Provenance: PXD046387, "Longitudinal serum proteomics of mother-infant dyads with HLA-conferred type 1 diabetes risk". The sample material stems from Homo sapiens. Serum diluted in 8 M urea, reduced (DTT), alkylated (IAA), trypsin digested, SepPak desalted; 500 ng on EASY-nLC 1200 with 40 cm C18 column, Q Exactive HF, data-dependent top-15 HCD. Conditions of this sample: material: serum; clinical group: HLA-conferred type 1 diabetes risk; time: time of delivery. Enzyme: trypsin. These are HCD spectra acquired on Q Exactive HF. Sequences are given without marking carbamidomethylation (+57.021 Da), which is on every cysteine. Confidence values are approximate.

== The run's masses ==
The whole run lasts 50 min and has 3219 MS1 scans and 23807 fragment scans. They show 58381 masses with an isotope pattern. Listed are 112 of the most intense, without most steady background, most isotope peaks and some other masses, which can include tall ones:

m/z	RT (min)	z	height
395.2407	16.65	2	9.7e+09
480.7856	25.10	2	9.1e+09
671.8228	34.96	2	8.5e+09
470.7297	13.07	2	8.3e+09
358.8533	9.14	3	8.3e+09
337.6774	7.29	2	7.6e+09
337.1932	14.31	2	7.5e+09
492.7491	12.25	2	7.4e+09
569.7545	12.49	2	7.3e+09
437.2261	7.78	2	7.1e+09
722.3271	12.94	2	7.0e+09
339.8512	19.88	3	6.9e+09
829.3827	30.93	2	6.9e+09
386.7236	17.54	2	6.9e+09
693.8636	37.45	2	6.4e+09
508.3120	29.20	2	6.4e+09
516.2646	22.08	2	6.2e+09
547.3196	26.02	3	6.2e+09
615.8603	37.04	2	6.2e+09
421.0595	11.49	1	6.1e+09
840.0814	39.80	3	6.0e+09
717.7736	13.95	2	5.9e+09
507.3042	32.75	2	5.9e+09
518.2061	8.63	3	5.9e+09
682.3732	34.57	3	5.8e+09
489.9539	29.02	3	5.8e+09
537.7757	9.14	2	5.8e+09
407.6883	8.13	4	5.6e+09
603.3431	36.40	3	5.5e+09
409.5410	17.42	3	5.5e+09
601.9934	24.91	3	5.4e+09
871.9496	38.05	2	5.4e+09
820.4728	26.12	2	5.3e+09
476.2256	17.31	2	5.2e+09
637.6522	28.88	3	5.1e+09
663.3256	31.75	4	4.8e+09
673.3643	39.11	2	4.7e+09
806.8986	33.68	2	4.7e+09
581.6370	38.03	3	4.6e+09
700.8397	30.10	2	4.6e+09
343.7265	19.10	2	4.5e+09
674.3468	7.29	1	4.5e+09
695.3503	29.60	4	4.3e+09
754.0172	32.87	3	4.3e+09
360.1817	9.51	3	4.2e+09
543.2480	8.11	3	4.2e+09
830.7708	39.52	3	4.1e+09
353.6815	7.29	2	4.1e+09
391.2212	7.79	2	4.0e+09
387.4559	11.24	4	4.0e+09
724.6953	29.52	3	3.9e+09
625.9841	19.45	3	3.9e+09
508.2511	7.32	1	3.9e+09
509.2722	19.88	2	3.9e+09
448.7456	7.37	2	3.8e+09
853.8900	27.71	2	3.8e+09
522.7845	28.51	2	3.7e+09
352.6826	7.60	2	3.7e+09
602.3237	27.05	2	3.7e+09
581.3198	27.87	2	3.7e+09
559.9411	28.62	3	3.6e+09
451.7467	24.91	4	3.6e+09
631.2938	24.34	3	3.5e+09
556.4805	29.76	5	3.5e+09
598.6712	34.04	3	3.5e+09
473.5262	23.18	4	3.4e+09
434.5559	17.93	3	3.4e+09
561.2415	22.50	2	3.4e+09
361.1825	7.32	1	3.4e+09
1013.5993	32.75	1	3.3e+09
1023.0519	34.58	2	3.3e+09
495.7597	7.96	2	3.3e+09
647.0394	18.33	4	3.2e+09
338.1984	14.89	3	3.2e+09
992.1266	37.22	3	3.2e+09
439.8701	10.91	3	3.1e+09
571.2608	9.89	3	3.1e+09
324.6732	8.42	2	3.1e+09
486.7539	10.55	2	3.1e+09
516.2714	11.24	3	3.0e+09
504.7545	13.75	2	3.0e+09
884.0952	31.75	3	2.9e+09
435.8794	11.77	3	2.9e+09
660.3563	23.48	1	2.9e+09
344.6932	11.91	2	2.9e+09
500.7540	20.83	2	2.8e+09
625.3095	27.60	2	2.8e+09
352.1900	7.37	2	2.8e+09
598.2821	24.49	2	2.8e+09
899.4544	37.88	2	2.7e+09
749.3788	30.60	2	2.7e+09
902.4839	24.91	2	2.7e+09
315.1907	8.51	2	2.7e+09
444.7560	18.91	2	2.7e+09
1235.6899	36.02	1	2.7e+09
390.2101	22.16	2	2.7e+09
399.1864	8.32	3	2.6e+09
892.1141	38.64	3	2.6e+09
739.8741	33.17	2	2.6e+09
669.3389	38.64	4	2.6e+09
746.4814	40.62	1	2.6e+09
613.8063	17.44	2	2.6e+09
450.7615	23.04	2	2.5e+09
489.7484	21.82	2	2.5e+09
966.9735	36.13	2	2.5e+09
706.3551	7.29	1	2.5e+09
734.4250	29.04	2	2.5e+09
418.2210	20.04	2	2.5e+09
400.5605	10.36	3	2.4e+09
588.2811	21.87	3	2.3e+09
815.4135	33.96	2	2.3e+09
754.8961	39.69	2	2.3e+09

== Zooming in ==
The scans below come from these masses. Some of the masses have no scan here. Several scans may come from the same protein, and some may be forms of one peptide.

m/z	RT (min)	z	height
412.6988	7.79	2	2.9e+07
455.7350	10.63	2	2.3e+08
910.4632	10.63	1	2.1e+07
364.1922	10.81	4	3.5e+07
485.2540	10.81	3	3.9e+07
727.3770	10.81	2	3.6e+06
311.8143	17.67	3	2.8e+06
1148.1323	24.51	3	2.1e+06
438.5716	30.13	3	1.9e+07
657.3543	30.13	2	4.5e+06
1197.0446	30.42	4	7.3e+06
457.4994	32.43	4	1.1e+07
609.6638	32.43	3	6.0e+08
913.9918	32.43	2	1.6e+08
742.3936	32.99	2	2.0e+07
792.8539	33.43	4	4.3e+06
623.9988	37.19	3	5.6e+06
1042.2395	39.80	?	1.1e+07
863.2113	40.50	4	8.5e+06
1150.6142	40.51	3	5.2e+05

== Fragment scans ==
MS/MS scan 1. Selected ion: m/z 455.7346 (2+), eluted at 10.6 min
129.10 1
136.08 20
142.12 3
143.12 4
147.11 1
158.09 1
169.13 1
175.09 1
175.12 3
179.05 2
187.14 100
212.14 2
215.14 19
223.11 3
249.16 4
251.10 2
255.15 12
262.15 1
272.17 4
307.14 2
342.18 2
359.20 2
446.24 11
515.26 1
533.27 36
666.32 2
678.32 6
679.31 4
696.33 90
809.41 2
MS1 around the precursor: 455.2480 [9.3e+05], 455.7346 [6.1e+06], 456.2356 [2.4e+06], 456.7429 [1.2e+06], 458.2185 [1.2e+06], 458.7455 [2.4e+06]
Hits:
1. TLYSSSPR | 99%
Source protein: Plasma protease C1 inhibitor (SERPING1, P05155)
Peak assignments:
  136.08 immonium Y
  158.09 y1-NH3
  175.12 y1
  187.14 a2
  215.14 b2
  223.11 int(YS-CO)
  251.10 int(YS)
  255.15 y2-NH3
  272.17 y2
  342.18 y3-NH3
  359.20 y3
  446.24 y4
  515.26 y5-H2O
  533.27 y5
  678.32 y6-H2O
  696.33 y6
  809.41 y7

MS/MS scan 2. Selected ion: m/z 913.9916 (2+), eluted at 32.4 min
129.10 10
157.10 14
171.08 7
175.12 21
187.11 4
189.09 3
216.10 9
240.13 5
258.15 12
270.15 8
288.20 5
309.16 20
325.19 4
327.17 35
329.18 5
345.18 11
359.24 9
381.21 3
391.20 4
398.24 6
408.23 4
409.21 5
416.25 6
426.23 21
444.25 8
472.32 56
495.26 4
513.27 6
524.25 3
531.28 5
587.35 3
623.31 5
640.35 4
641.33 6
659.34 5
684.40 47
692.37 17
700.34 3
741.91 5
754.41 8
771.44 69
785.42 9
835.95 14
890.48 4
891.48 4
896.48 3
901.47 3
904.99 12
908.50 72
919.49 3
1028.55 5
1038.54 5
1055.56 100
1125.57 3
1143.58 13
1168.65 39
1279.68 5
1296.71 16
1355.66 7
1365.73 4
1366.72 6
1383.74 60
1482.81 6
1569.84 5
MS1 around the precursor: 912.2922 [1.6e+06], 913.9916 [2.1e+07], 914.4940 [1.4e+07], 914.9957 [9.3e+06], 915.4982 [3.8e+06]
Hits:
1. GVTSVSQIFHSPDLAIR | 99%
Source protein: Plasma protease C1 inhibitor (SERPING1, P05155)
Peak assignments:
  129.10 a2
  157.10 b2
  171.08 int(TS-H2O)
  175.12 y1
  187.11 int(SV)
  189.09 int(TS)
  216.10 int(SQ)
  240.13 b3-H2O
  258.15 b3
  288.20 y2
  327.17 b4-H2O
  329.18 int(SQI)
  345.18 b4
  359.24 y3
  416.25 a5
  426.23 b5-H2O
  444.25 b5
  472.32 y4
  513.27 b6-H2O
  531.28 b6
  587.35 y5
  640.35 y11-NH3^2
  641.33 b7-H2O
  659.34 b7
  684.40 y6
  692.37 y12^2
  741.91 y13^2
  754.41 b8-H2O
  771.44 y7
  785.42 y14^2
  835.95 y15^2
  890.48 y8-H2O
  891.48 y8-H2O M+1
  901.47 b9-H2O
  904.99 prec-H2O^2
  908.50 y8
  919.49 b9
  1038.54 b10-H2O
  1055.56 y9
  1125.57 b11-H2O
  1143.58 b11
  1168.65 y10
  1279.68 y11-NH3
  1296.71 y11
  1355.66 b13
  1365.73 y12-H2O
  1366.72 y12-NH3
  1383.74 y12
  1482.81 y13
  1569.84 y14

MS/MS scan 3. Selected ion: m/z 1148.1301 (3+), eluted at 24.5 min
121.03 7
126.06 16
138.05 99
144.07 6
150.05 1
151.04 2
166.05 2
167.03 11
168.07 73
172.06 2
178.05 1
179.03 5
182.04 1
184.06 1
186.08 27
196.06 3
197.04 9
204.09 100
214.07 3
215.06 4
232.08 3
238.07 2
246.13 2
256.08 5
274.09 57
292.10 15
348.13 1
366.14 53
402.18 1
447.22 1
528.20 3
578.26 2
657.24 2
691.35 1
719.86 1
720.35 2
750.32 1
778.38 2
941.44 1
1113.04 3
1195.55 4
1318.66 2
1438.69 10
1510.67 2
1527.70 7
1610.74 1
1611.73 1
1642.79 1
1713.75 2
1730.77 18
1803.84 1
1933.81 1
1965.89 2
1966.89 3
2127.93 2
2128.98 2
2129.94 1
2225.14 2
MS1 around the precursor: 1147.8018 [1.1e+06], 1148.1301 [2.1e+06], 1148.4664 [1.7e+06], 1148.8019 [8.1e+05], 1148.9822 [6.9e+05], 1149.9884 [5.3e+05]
Hits:
1. CIQAN[Glycan:HexNAc4Hex5NeuAc1]YSLMENGK via the M+1 peak | 90%
Source protein: Apolipoprotein D (APOD, P05090)
Peak assignments:
  138.05 HexNAc fragment
  144.07 HexNAc fragment
  168.07 HexNAc-2H2O
  186.08 HexNAc-H2O
  204.09 HexNAc
  246.13 a2
  274.09 NeuAc-H2O
  292.10 NeuAc
  366.14 HexHexNAc
  402.18 b3
  447.22 y4
  528.20 Hex2HexNAc
  578.26 y5
  657.24 HexHexNAcNeuAc
  691.35 y6
  750.32 b6
  778.38 y7
  941.44 y8
  1527.70 Y0
  1730.77 Y1

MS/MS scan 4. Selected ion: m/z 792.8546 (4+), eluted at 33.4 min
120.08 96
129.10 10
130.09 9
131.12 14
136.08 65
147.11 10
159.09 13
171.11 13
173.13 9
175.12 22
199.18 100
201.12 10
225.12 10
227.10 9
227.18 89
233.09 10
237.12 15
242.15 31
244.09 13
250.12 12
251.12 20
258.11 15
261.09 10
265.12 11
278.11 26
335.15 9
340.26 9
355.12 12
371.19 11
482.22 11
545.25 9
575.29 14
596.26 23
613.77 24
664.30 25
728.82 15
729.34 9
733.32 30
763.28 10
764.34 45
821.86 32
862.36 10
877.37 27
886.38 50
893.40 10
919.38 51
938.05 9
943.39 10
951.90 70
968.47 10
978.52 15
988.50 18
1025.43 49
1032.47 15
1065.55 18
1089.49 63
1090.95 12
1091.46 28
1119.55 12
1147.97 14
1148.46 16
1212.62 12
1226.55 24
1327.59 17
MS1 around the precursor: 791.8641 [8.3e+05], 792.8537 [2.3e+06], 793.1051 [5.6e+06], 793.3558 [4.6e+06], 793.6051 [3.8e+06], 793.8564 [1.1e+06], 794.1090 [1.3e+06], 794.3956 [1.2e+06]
Hits:
1. LLLQENYNMFMEDAETHGIGEHNFCR | 99%
Source protein: Factor VII-activating protease (HABP2, Q14520)
Peak assignments:
  120.08 immonium F
  136.08 immonium Y
  171.11 int(GI)
  175.12 y1
  199.18 a2
  227.18 b2
  233.09 int(ME-CO)
  242.15 int(LQ)
  244.09 int(EN)
  250.12 int(NY-CO)
  258.11 int(QE)
  261.09 int(ME)
  278.11 int(NY)
  335.15 y2
  340.26 b3
  371.19 int(LQE)
  482.22 y3
  545.25 y9^2
  596.26 y4
  613.77 y10^2
  664.30 y11^2
  728.82 y12^2
  733.32 y5
  764.34 y13^2
  821.86 y14^2
  862.36 y6
  877.37 y15-H2O^2
  886.38 y15^2
  919.38 y7
  943.39 y16-NH3^2
  951.90 y16^2
  988.50 b8
  1025.43 y17^2
  1032.47 y8
  1089.49 y9
  1090.95 y18^2
  1119.55 b9
  1147.97 y19^2
  1226.55 y10
  1327.59 y11

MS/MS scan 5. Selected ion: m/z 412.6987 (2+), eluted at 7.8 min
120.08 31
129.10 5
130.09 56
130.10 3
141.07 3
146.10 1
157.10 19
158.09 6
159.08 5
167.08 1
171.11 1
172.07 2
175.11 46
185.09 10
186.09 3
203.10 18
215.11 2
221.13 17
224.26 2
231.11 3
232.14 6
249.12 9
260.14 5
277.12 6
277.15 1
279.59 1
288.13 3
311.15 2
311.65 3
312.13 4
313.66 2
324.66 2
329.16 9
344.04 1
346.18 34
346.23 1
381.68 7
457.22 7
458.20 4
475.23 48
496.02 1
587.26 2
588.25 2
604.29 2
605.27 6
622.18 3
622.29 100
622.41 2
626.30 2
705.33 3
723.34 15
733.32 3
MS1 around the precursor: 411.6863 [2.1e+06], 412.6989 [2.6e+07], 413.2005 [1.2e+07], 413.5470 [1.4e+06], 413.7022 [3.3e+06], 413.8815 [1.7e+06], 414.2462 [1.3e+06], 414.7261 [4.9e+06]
Hits:
1. TTFENGR | 99%
Source protein: Apolipoprotein D (APOD, P05090)
Peak assignments:
  120.08 immonium F
  158.09 y1-NH3
  172.07 int(NG)
  175.11 a2
  185.09 b2-H2O
  203.10 b2
  215.11 y2-NH3
  221.13 int(TF-CO)
  231.11 int(TF-H2O)
  232.14 y2
  249.12 int(TF)
  277.12 int(FE)
  311.65 y5^2
  329.16 y3-NH3
  346.18 y3
  457.22 y4-H2O
  475.23 y4
  604.29 y5-H2O
  605.27 y5-NH3
  622.29 y5
  705.33 y6-H2O
  723.34 y6

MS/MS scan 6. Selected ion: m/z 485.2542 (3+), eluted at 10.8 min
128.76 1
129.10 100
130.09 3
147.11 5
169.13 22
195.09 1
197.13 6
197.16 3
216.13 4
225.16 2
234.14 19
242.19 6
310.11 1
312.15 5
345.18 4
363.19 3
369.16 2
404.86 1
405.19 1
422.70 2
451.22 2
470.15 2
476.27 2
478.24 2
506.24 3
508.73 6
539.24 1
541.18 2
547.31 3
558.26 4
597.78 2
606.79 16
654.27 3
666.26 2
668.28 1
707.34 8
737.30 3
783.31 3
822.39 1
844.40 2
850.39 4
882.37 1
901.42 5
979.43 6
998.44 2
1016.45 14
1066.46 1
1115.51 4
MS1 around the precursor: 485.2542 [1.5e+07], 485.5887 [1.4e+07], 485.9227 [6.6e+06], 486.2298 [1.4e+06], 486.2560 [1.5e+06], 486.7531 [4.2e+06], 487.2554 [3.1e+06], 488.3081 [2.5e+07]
Hits:
1. LKPVDGHCALESK | 99%
Source protein: Factor VII-activating protease (HABP2, Q14520)
Peak assignments:
  129.10 y1-H2O
  130.09 y1-NH3
  147.11 y1
  216.13 y2-H2O
  225.16 b2-NH3
  234.14 y2
  242.19 b2
  310.11 int(DGH)
  312.15 int(PVD)
  345.18 y3-H2O
  363.19 y3
  404.86 y11^3
  405.19 y11^3 M+1
  422.70 y7^2
  451.22 y8^2
  470.15 int(DGHC)
  476.27 y4
  506.24 int(PVDGH)
  508.73 y9^2
  547.31 y5
  558.26 y10^2
  597.78 y11-H2O^2
  606.79 y11^2
  666.26 int(PVDGHC)
  707.34 y6
  844.40 y7
  901.42 y8
  998.44 y9-H2O
  1016.45 y9
  1115.51 y10

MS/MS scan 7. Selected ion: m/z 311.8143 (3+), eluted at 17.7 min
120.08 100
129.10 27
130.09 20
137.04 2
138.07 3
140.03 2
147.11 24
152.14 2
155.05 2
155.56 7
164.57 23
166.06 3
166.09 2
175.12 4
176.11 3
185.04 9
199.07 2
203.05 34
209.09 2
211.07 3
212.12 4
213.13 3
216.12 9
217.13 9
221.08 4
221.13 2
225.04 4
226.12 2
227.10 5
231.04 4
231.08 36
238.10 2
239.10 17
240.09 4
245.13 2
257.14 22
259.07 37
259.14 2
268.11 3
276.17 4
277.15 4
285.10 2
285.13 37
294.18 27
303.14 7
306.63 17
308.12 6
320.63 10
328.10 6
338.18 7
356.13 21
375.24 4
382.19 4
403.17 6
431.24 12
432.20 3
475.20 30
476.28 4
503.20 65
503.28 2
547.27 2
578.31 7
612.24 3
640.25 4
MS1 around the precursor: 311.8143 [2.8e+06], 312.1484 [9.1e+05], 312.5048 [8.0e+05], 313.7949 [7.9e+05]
Hits:
1. M[Oxidation]E[Dehydrated]PFHFK | 90%
Source protein: Plasma protease C1 inhibitor (SERPING1, P05155)
Peak assignments:
  120.08 immonium F
  129.10 y1-H2O
  130.09 y1-NH3
  147.11 y1
  209.09 int(E[Dehydrated]P)
  216.12 y3^2
  217.13 int(PF-CO)
  231.08 a2
  245.13 int(PF)
  257.14 int(FH-CO)
  259.07 b2
  276.17 y2-H2O
  277.15 y2-NH3
  285.13 int(FH)
  294.18 y2
  320.63 b5^2
  338.18 y5^2
  356.13 b3
  382.19 int(PFH)
  431.24 y3
  432.20 int(FHF)
  475.20 a4
  503.20 b4
  578.31 y4
  640.25 b5

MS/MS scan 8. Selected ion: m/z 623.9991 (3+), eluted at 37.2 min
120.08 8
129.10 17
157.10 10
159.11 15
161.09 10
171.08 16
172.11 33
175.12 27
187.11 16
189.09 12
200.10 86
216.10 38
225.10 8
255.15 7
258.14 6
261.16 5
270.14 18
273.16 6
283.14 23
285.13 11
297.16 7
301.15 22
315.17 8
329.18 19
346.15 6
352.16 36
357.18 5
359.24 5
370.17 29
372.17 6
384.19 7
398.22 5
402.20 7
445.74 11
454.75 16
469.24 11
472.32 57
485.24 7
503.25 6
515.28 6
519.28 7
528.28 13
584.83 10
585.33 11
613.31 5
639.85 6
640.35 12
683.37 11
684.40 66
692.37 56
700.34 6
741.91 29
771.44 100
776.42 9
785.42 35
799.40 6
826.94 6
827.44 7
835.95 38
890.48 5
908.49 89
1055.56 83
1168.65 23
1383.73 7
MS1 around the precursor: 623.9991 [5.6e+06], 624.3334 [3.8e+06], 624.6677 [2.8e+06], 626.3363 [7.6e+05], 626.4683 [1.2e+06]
Relative to scan 2, the neutral mass is about 43.01 Da heavier. Shared peaks include that scan's y8, y9, y10, y12, y12^2, y13^2, y14^2 and y15^2. Shifted by that mass: scan 2's b2 to 200.10, b3 to 301.15.
Hits:
1. [Carbamyl]-GVTSVSQIFHSPDLAIR | 80%
2. something else | 20%
Source protein: Plasma protease C1 inhibitor (SERPING1, P05155), if the peptide is right
Peak assignments:
  120.08 immonium F
  159.11 int(SV-CO)
  161.09 int(TS-CO)
  171.08 int(TS-H2O)
  172.11 a2
  175.12 y1
  187.11 int(SV)
  189.09 int(TS)
  200.10 b2
  216.10 int(SQ)
  225.10 int(HS)
  261.16 int(IF)
  273.16 a3
  283.14 b3-H2O
  285.13 int(FH)
  297.16 int(VSQ-H2O)
  301.15 b3
  315.17 int(VSQ)
  329.18 int(SQI)
  359.24 y3
  370.17 b4-H2O
  372.17 int(FHS)
  398.22 int(IFH)
  402.20 int(SVSQ)
  445.74 y8-H2O^2
  454.75 y8^2
  469.24 b5-H2O
  472.32 y4
  519.28 y9-H2O^2
  528.28 y9^2
  584.83 y10^2
  585.33 y10^2 M+1
  639.85 y11-H2O^2
  640.35 y11-NH3^2
  683.37 y12-H2O^2
  684.40 y6
  692.37 y12^2
  741.91 y13^2
  771.44 y7
  776.42 y14-H2O^2
  785.42 y14^2
  826.94 y15-H2O^2
  827.44 y15-NH3^2
  835.95 y15^2
  890.48 y8-H2O
  908.49 y8
  1055.56 y9
  1168.65 y10
  1383.73 y12

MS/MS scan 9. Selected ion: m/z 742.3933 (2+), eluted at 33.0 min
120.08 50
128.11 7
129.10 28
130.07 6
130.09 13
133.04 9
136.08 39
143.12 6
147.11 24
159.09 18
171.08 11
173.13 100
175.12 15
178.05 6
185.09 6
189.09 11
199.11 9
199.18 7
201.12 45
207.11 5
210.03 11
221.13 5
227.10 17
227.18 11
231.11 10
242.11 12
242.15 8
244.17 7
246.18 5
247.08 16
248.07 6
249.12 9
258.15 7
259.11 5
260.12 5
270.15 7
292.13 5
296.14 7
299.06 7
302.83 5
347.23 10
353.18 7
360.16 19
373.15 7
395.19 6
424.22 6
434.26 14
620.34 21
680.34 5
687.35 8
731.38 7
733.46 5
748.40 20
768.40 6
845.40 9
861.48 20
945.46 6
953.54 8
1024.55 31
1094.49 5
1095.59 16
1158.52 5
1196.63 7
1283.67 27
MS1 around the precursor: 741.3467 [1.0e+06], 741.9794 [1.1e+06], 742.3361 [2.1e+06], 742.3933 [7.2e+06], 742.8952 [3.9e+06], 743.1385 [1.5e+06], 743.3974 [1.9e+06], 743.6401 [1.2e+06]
Hits:
1. SISTAYLQWSSLK | 99%
Source protein: Immunoglobulin heavy variable 5-51 (IGHV5-51, A0A0C4DH38) (or a close relative)
Peak assignments:
  129.10 y1-H2O
  130.09 y1-NH3
  136.08 immonium Y
  147.11 y1
  159.09 immonium W
  171.08 int(ST-H2O)
  173.13 a2
  189.09 int(ST)
  201.12 b2
  242.11 int(STA-H2O)
  242.15 int(LQ)
  260.12 int(STA)
  270.15 b3-H2O
  347.23 y3
  434.26 y4
  620.34 y5
  731.38 y6-NH3
  748.40 y6
  861.48 y7
  1024.55 y8
  1095.59 y9
  1196.63 y10
  1283.67 y11

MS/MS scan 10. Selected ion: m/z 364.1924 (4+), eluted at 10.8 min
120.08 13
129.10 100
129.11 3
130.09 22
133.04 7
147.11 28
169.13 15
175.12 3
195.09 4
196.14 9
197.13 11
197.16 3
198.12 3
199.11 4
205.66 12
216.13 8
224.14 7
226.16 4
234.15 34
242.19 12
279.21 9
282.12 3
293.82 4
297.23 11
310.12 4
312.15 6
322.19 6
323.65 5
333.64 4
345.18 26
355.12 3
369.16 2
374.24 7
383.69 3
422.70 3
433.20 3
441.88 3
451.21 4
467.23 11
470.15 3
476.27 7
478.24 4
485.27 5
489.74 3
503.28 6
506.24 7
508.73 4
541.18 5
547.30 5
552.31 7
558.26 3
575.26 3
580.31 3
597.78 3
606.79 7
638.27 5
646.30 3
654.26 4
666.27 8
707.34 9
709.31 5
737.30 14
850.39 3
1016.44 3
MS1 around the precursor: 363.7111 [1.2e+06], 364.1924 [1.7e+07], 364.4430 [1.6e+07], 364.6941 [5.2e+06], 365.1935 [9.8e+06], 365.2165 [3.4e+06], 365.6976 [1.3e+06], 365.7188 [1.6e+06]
Same neutral mass as scan 6, in a different charge state and at about the same time. The peaks in common include that scan's y5, y6, y7^2, y8^2, y9, y9^2, y10^2 and y11^2.
Hits:
1. LKPVDGHCALESK | 99%
Source protein: Factor VII-activating protease (HABP2, Q14520)
Peak assignments:
  129.10 y1-H2O
  130.09 y1-NH3
  133.04 immonium C(cam)
  147.11 y1
  216.13 y2-H2O
  234.15 y2
  242.19 b2
  310.12 int(DGH)
  312.15 int(PVD)
  345.18 y3-H2O
  355.12 int(GHC)
  422.70 y7^2
  451.21 y8^2
  470.15 int(DGHC)
  476.27 y4
  489.74 b9^2
  506.24 int(PVDGH)
  508.73 y9^2
  547.30 y5
  558.26 y10^2
  597.78 y11-H2O^2
  606.79 y11^2
  666.27 int(PVDGHC)
  707.34 y6
  1016.44 y9

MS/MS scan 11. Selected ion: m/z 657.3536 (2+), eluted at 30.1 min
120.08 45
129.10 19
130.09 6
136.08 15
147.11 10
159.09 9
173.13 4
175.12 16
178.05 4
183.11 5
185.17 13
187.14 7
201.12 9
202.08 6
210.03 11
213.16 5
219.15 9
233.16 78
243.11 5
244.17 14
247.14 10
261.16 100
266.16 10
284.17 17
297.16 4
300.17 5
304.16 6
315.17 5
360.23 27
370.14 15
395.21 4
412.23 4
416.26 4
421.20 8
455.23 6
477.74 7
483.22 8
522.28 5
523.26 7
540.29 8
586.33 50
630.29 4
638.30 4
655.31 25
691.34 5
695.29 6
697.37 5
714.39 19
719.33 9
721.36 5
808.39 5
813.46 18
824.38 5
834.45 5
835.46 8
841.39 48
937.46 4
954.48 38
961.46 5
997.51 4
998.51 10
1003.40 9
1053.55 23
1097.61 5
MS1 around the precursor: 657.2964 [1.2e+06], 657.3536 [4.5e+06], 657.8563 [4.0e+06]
Hits:
1. LFVLWDQQHK | 99%
Source protein: Plasma protease C1 inhibitor (SERPING1, P05155)
Peak assignments:
  120.08 immonium F
  129.10 y1-H2O
  130.09 y1-NH3
  147.11 y1
  159.09 immonium W
  185.17 int(VL-CO)
  213.16 int(VL)
  219.15 int(FV-CO)
  233.16 a2
  247.14 int(FV)
  261.16 b2
  266.16 y2-H2O
  284.17 y2
  300.17 int(LW)
  360.23 b3
  395.21 y3-NH3
  412.23 y3
  421.20 y6^2
  477.74 y7^2
  522.28 y4-H2O
  523.26 y4-NH3
  638.30 y5-NH3
  655.31 y5
  824.38 y6-NH3
  841.39 y6
  937.46 y7-NH3
  954.48 y7
  1053.55 y8

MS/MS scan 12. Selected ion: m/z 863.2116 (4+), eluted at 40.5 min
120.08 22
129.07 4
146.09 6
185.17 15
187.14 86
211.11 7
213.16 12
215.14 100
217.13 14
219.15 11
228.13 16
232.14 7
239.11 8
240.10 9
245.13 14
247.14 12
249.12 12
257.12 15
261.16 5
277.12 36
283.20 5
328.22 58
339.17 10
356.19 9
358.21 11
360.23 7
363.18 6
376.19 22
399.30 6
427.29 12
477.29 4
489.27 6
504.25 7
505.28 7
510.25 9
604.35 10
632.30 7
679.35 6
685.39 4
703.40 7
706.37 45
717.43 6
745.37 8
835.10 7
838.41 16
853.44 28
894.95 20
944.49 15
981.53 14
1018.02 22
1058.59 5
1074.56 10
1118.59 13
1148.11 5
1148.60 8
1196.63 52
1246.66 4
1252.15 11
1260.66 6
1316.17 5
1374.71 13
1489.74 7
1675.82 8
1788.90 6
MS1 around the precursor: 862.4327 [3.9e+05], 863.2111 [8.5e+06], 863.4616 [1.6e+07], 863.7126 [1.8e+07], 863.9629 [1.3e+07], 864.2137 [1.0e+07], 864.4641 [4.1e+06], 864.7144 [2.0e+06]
Hits:
1. TLLVFEVQQPFLFVLWDQQHKFPVFMGR | 99%
Source protein: Plasma protease C1 inhibitor (SERPING1, P05155)
Peak assignments:
  120.08 immonium F
  185.17 int(LV-CO)
  187.14 a2
  213.16 int(LV)
  215.14 b2
  217.13 int(PF-CO)
  219.15 int(VF-CO)
  228.13 int(VQ)
  232.14 y2
  245.13 int(PF)
  247.14 int(VF)
  249.12 int(FE-CO)
  257.12 int(QQ)
  261.16 int(FL)
  277.12 int(FE)
  328.22 b3
  356.19 int(VQQ)
  358.21 int(PFL)
  360.23 int(LVF)
  363.18 y3
  376.19 int(VFE)
  399.30 a4
  427.29 b4
  489.27 int(LVFE)
  504.25 int(FEVQ)
  505.28 int(PFLF)
  510.25 y4
  604.35 int(PFLFV)
  679.35 y11-NH3^2
  685.39 b6-H2O
  703.40 b6
  706.37 y6
  717.43 int(PFLFVL)
  745.37 y12^2
  838.41 y13^2
  853.44 y7
  894.95 y14^2
  944.49 y15^2
  981.53 y8
  1018.02 y16^2
  1058.59 b9
  1074.56 y17^2
  1118.59 y9
  1148.11 y18^2
  1148.60 y18^2 M+1
  1196.63 y19^2
  1246.66 y10
  1252.15 y20-NH3^2
  1260.66 y20^2
  1316.17 y21-NH3^2
  1374.71 y11
  1489.74 y12
  1675.82 y13
  1788.90 y14

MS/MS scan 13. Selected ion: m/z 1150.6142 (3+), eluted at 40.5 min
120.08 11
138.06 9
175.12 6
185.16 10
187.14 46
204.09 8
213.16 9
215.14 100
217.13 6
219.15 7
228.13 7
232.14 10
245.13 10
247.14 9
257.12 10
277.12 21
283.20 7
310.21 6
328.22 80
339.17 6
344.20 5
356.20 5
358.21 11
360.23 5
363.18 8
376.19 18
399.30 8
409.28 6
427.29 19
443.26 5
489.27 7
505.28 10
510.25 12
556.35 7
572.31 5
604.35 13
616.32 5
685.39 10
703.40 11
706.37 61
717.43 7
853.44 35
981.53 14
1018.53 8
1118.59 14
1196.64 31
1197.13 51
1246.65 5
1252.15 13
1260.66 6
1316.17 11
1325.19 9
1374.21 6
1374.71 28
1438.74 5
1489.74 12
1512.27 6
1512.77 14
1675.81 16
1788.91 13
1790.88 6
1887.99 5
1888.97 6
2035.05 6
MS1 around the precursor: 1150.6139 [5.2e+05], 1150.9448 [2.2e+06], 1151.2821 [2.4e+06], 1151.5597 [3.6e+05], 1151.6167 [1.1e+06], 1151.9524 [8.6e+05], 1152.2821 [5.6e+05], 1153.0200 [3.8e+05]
The same neutral mass as scan 12, at another charge and at about the same time. Shared peaks include scan 12's y8, y9, y10, y11, y12, y13, y14 and y20^2.
Hits:
1. TLLVFEVQQPFLFVLWDQQHKFPVFMGR | 99%
Source protein: Plasma protease C1 inhibitor (SERPING1, P05155)
Peak assignments:
  120.08 immonium F
  175.12 y1
  185.16 int(LV-CO)
  187.14 a2
  213.16 int(LV)
  215.14 b2
  217.13 int(PF-CO)
  219.15 int(VF-CO)
  228.13 int(VQ)
  232.14 y2
  245.13 int(PF)
  247.14 int(VF)
  257.12 int(QQ)
  277.12 int(FE)
  310.21 b3-H2O
  328.22 b3
  344.20 int(FPV)
  358.21 int(PFL)
  360.23 int(LVF)
  363.18 y3
  376.19 int(VFE)
  399.30 a4
  409.28 b4-H2O
  427.29 b4
  489.27 int(LVFE)
  505.28 int(PFLF)
  510.25 y4
  556.35 b5-H2O
  604.35 int(PFLFV)
  685.39 b6-H2O
  703.40 b6
  706.37 y6
  717.43 int(PFLFVL)
  853.44 y7
  981.53 y8
  1118.59 y9
  1246.65 y10
  1252.15 y20-NH3^2
  1260.66 y20^2
  1316.17 y21-NH3^2
  1374.21 y22^2
  1374.71 y11
  1438.74 y23^2
  1489.74 y12
  1512.27 y24^2
  1512.77 y24^2 M+1
  1675.81 y13
  1788.91 y14
  2035.05 y16

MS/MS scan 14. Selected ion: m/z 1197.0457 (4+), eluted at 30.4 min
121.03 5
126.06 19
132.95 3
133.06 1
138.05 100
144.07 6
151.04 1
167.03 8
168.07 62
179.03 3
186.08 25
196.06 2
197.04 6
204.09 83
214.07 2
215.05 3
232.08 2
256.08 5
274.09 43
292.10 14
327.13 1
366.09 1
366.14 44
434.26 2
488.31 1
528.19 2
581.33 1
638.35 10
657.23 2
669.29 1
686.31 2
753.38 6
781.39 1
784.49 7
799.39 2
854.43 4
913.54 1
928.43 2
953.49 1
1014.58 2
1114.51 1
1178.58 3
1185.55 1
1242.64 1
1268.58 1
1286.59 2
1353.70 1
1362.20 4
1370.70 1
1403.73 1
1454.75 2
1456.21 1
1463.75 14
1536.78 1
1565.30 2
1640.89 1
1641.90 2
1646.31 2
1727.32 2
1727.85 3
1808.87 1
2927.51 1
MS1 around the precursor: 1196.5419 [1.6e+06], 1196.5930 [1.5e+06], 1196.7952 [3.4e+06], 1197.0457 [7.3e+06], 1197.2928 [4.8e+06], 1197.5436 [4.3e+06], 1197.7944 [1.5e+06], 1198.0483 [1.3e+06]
Hits:
1. ADGTVNQIEGEATPVN[Glycan:HexNAc4Hex5Fuc1NeuAc1]LTEPAKLEVK via the M+2 peak | 90%
Source protein: Apolipoprotein D (APOD, P05090)
Peak assignments:
  138.05 HexNAc fragment
  144.07 HexNAc fragment
  168.07 HexNAc-2H2O
  186.08 HexNAc-H2O
  204.09 HexNAc
  274.09 NeuAc-H2O
  292.10 NeuAc
  327.13 b4-H2O
  366.14 HexHexNAc
  488.31 y4
  528.19 Hex2HexNAc
  657.23 HexHexNAcNeuAc
  669.29 b7-NH3
  686.31 b7
  781.39 b8-H2O
  784.49 y7
  799.39 b8
  913.54 y8
  928.43 b9
  1014.58 y9
  1114.51 b11
  1185.55 b12
  1268.58 b13-H2O
  1286.59 b13
  1362.20 Y0^2
  1463.75 Y1^2
  1536.78 Y1+Fuc^2
  1565.30 Y2^2
  1646.31 Y3^2
  1727.32 Y4^2

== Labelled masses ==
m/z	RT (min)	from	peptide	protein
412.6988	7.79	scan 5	TTFENGR	APOD
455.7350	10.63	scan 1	TLYSSSPR	SERPING1
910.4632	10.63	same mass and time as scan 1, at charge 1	TLYSSSPR	SERPING1
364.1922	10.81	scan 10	LKPVDGHCALESK	HABP2
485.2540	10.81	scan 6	LKPVDGHCALESK	HABP2
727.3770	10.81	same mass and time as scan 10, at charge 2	LKPVDGHCALESK	HABP2
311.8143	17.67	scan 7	M[Oxidation]E[Dehydrated]PFHFK	SERPING1
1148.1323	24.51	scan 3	CIQAN[Glycan:HexNAc4Hex5NeuAc1]YSLMENGK via the M+1 peak	APOD
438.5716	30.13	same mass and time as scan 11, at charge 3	LFVLWDQQHK	SERPING1
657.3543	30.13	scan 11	LFVLWDQQHK	SERPING1
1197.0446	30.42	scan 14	ADGTVNQIEGEATPVN[Glycan:HexNAc4Hex5Fuc1NeuAc1]LTEPAKLEVK via the M+2 peak	APOD
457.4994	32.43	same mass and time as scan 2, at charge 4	GVTSVSQIFHSPDLAIR	SERPING1
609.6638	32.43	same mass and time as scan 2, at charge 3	GVTSVSQIFHSPDLAIR	SERPING1
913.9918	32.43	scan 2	GVTSVSQIFHSPDLAIR	SERPING1
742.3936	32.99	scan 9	SISTAYLQWSSLK	IGHV5-51 (or a close relative)
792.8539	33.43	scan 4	LLLQENYNMFMEDAETHGIGEHNFCR	HABP2
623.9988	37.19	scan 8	[Carbamyl]-GVTSVSQIFHSPDLAIR (uncertain)	SERPING1, if the peptide is right
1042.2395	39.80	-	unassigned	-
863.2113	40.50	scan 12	TLLVFEVQQPFLFVLWDQQHKFPVFMGR	SERPING1
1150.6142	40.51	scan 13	TLLVFEVQQPFLFVLWDQQHKFPVFMGR	SERPING1

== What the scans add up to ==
- Scans 1, 2, 7, 11, 12 and 13: 5 peptides of Plasma protease C1 inhibitor (SERPING1, P05155). These scans cover residues 217-233, 242-249, 310-316 and 467-494 of its 500 residues. Scan 8 may belong here too.
- Scans 3, 5 and 14: 3 peptides of Apolipoprotein D (APOD, P05090). These scans cover residues 54-73 and 83-108 of its 189 residues.
- Scans 4, 6 and 10: 2 peptides of Factor VII-activating protease (HABP2, Q14520). These scans cover residues 222-247 and 417-429 of its 560 residues.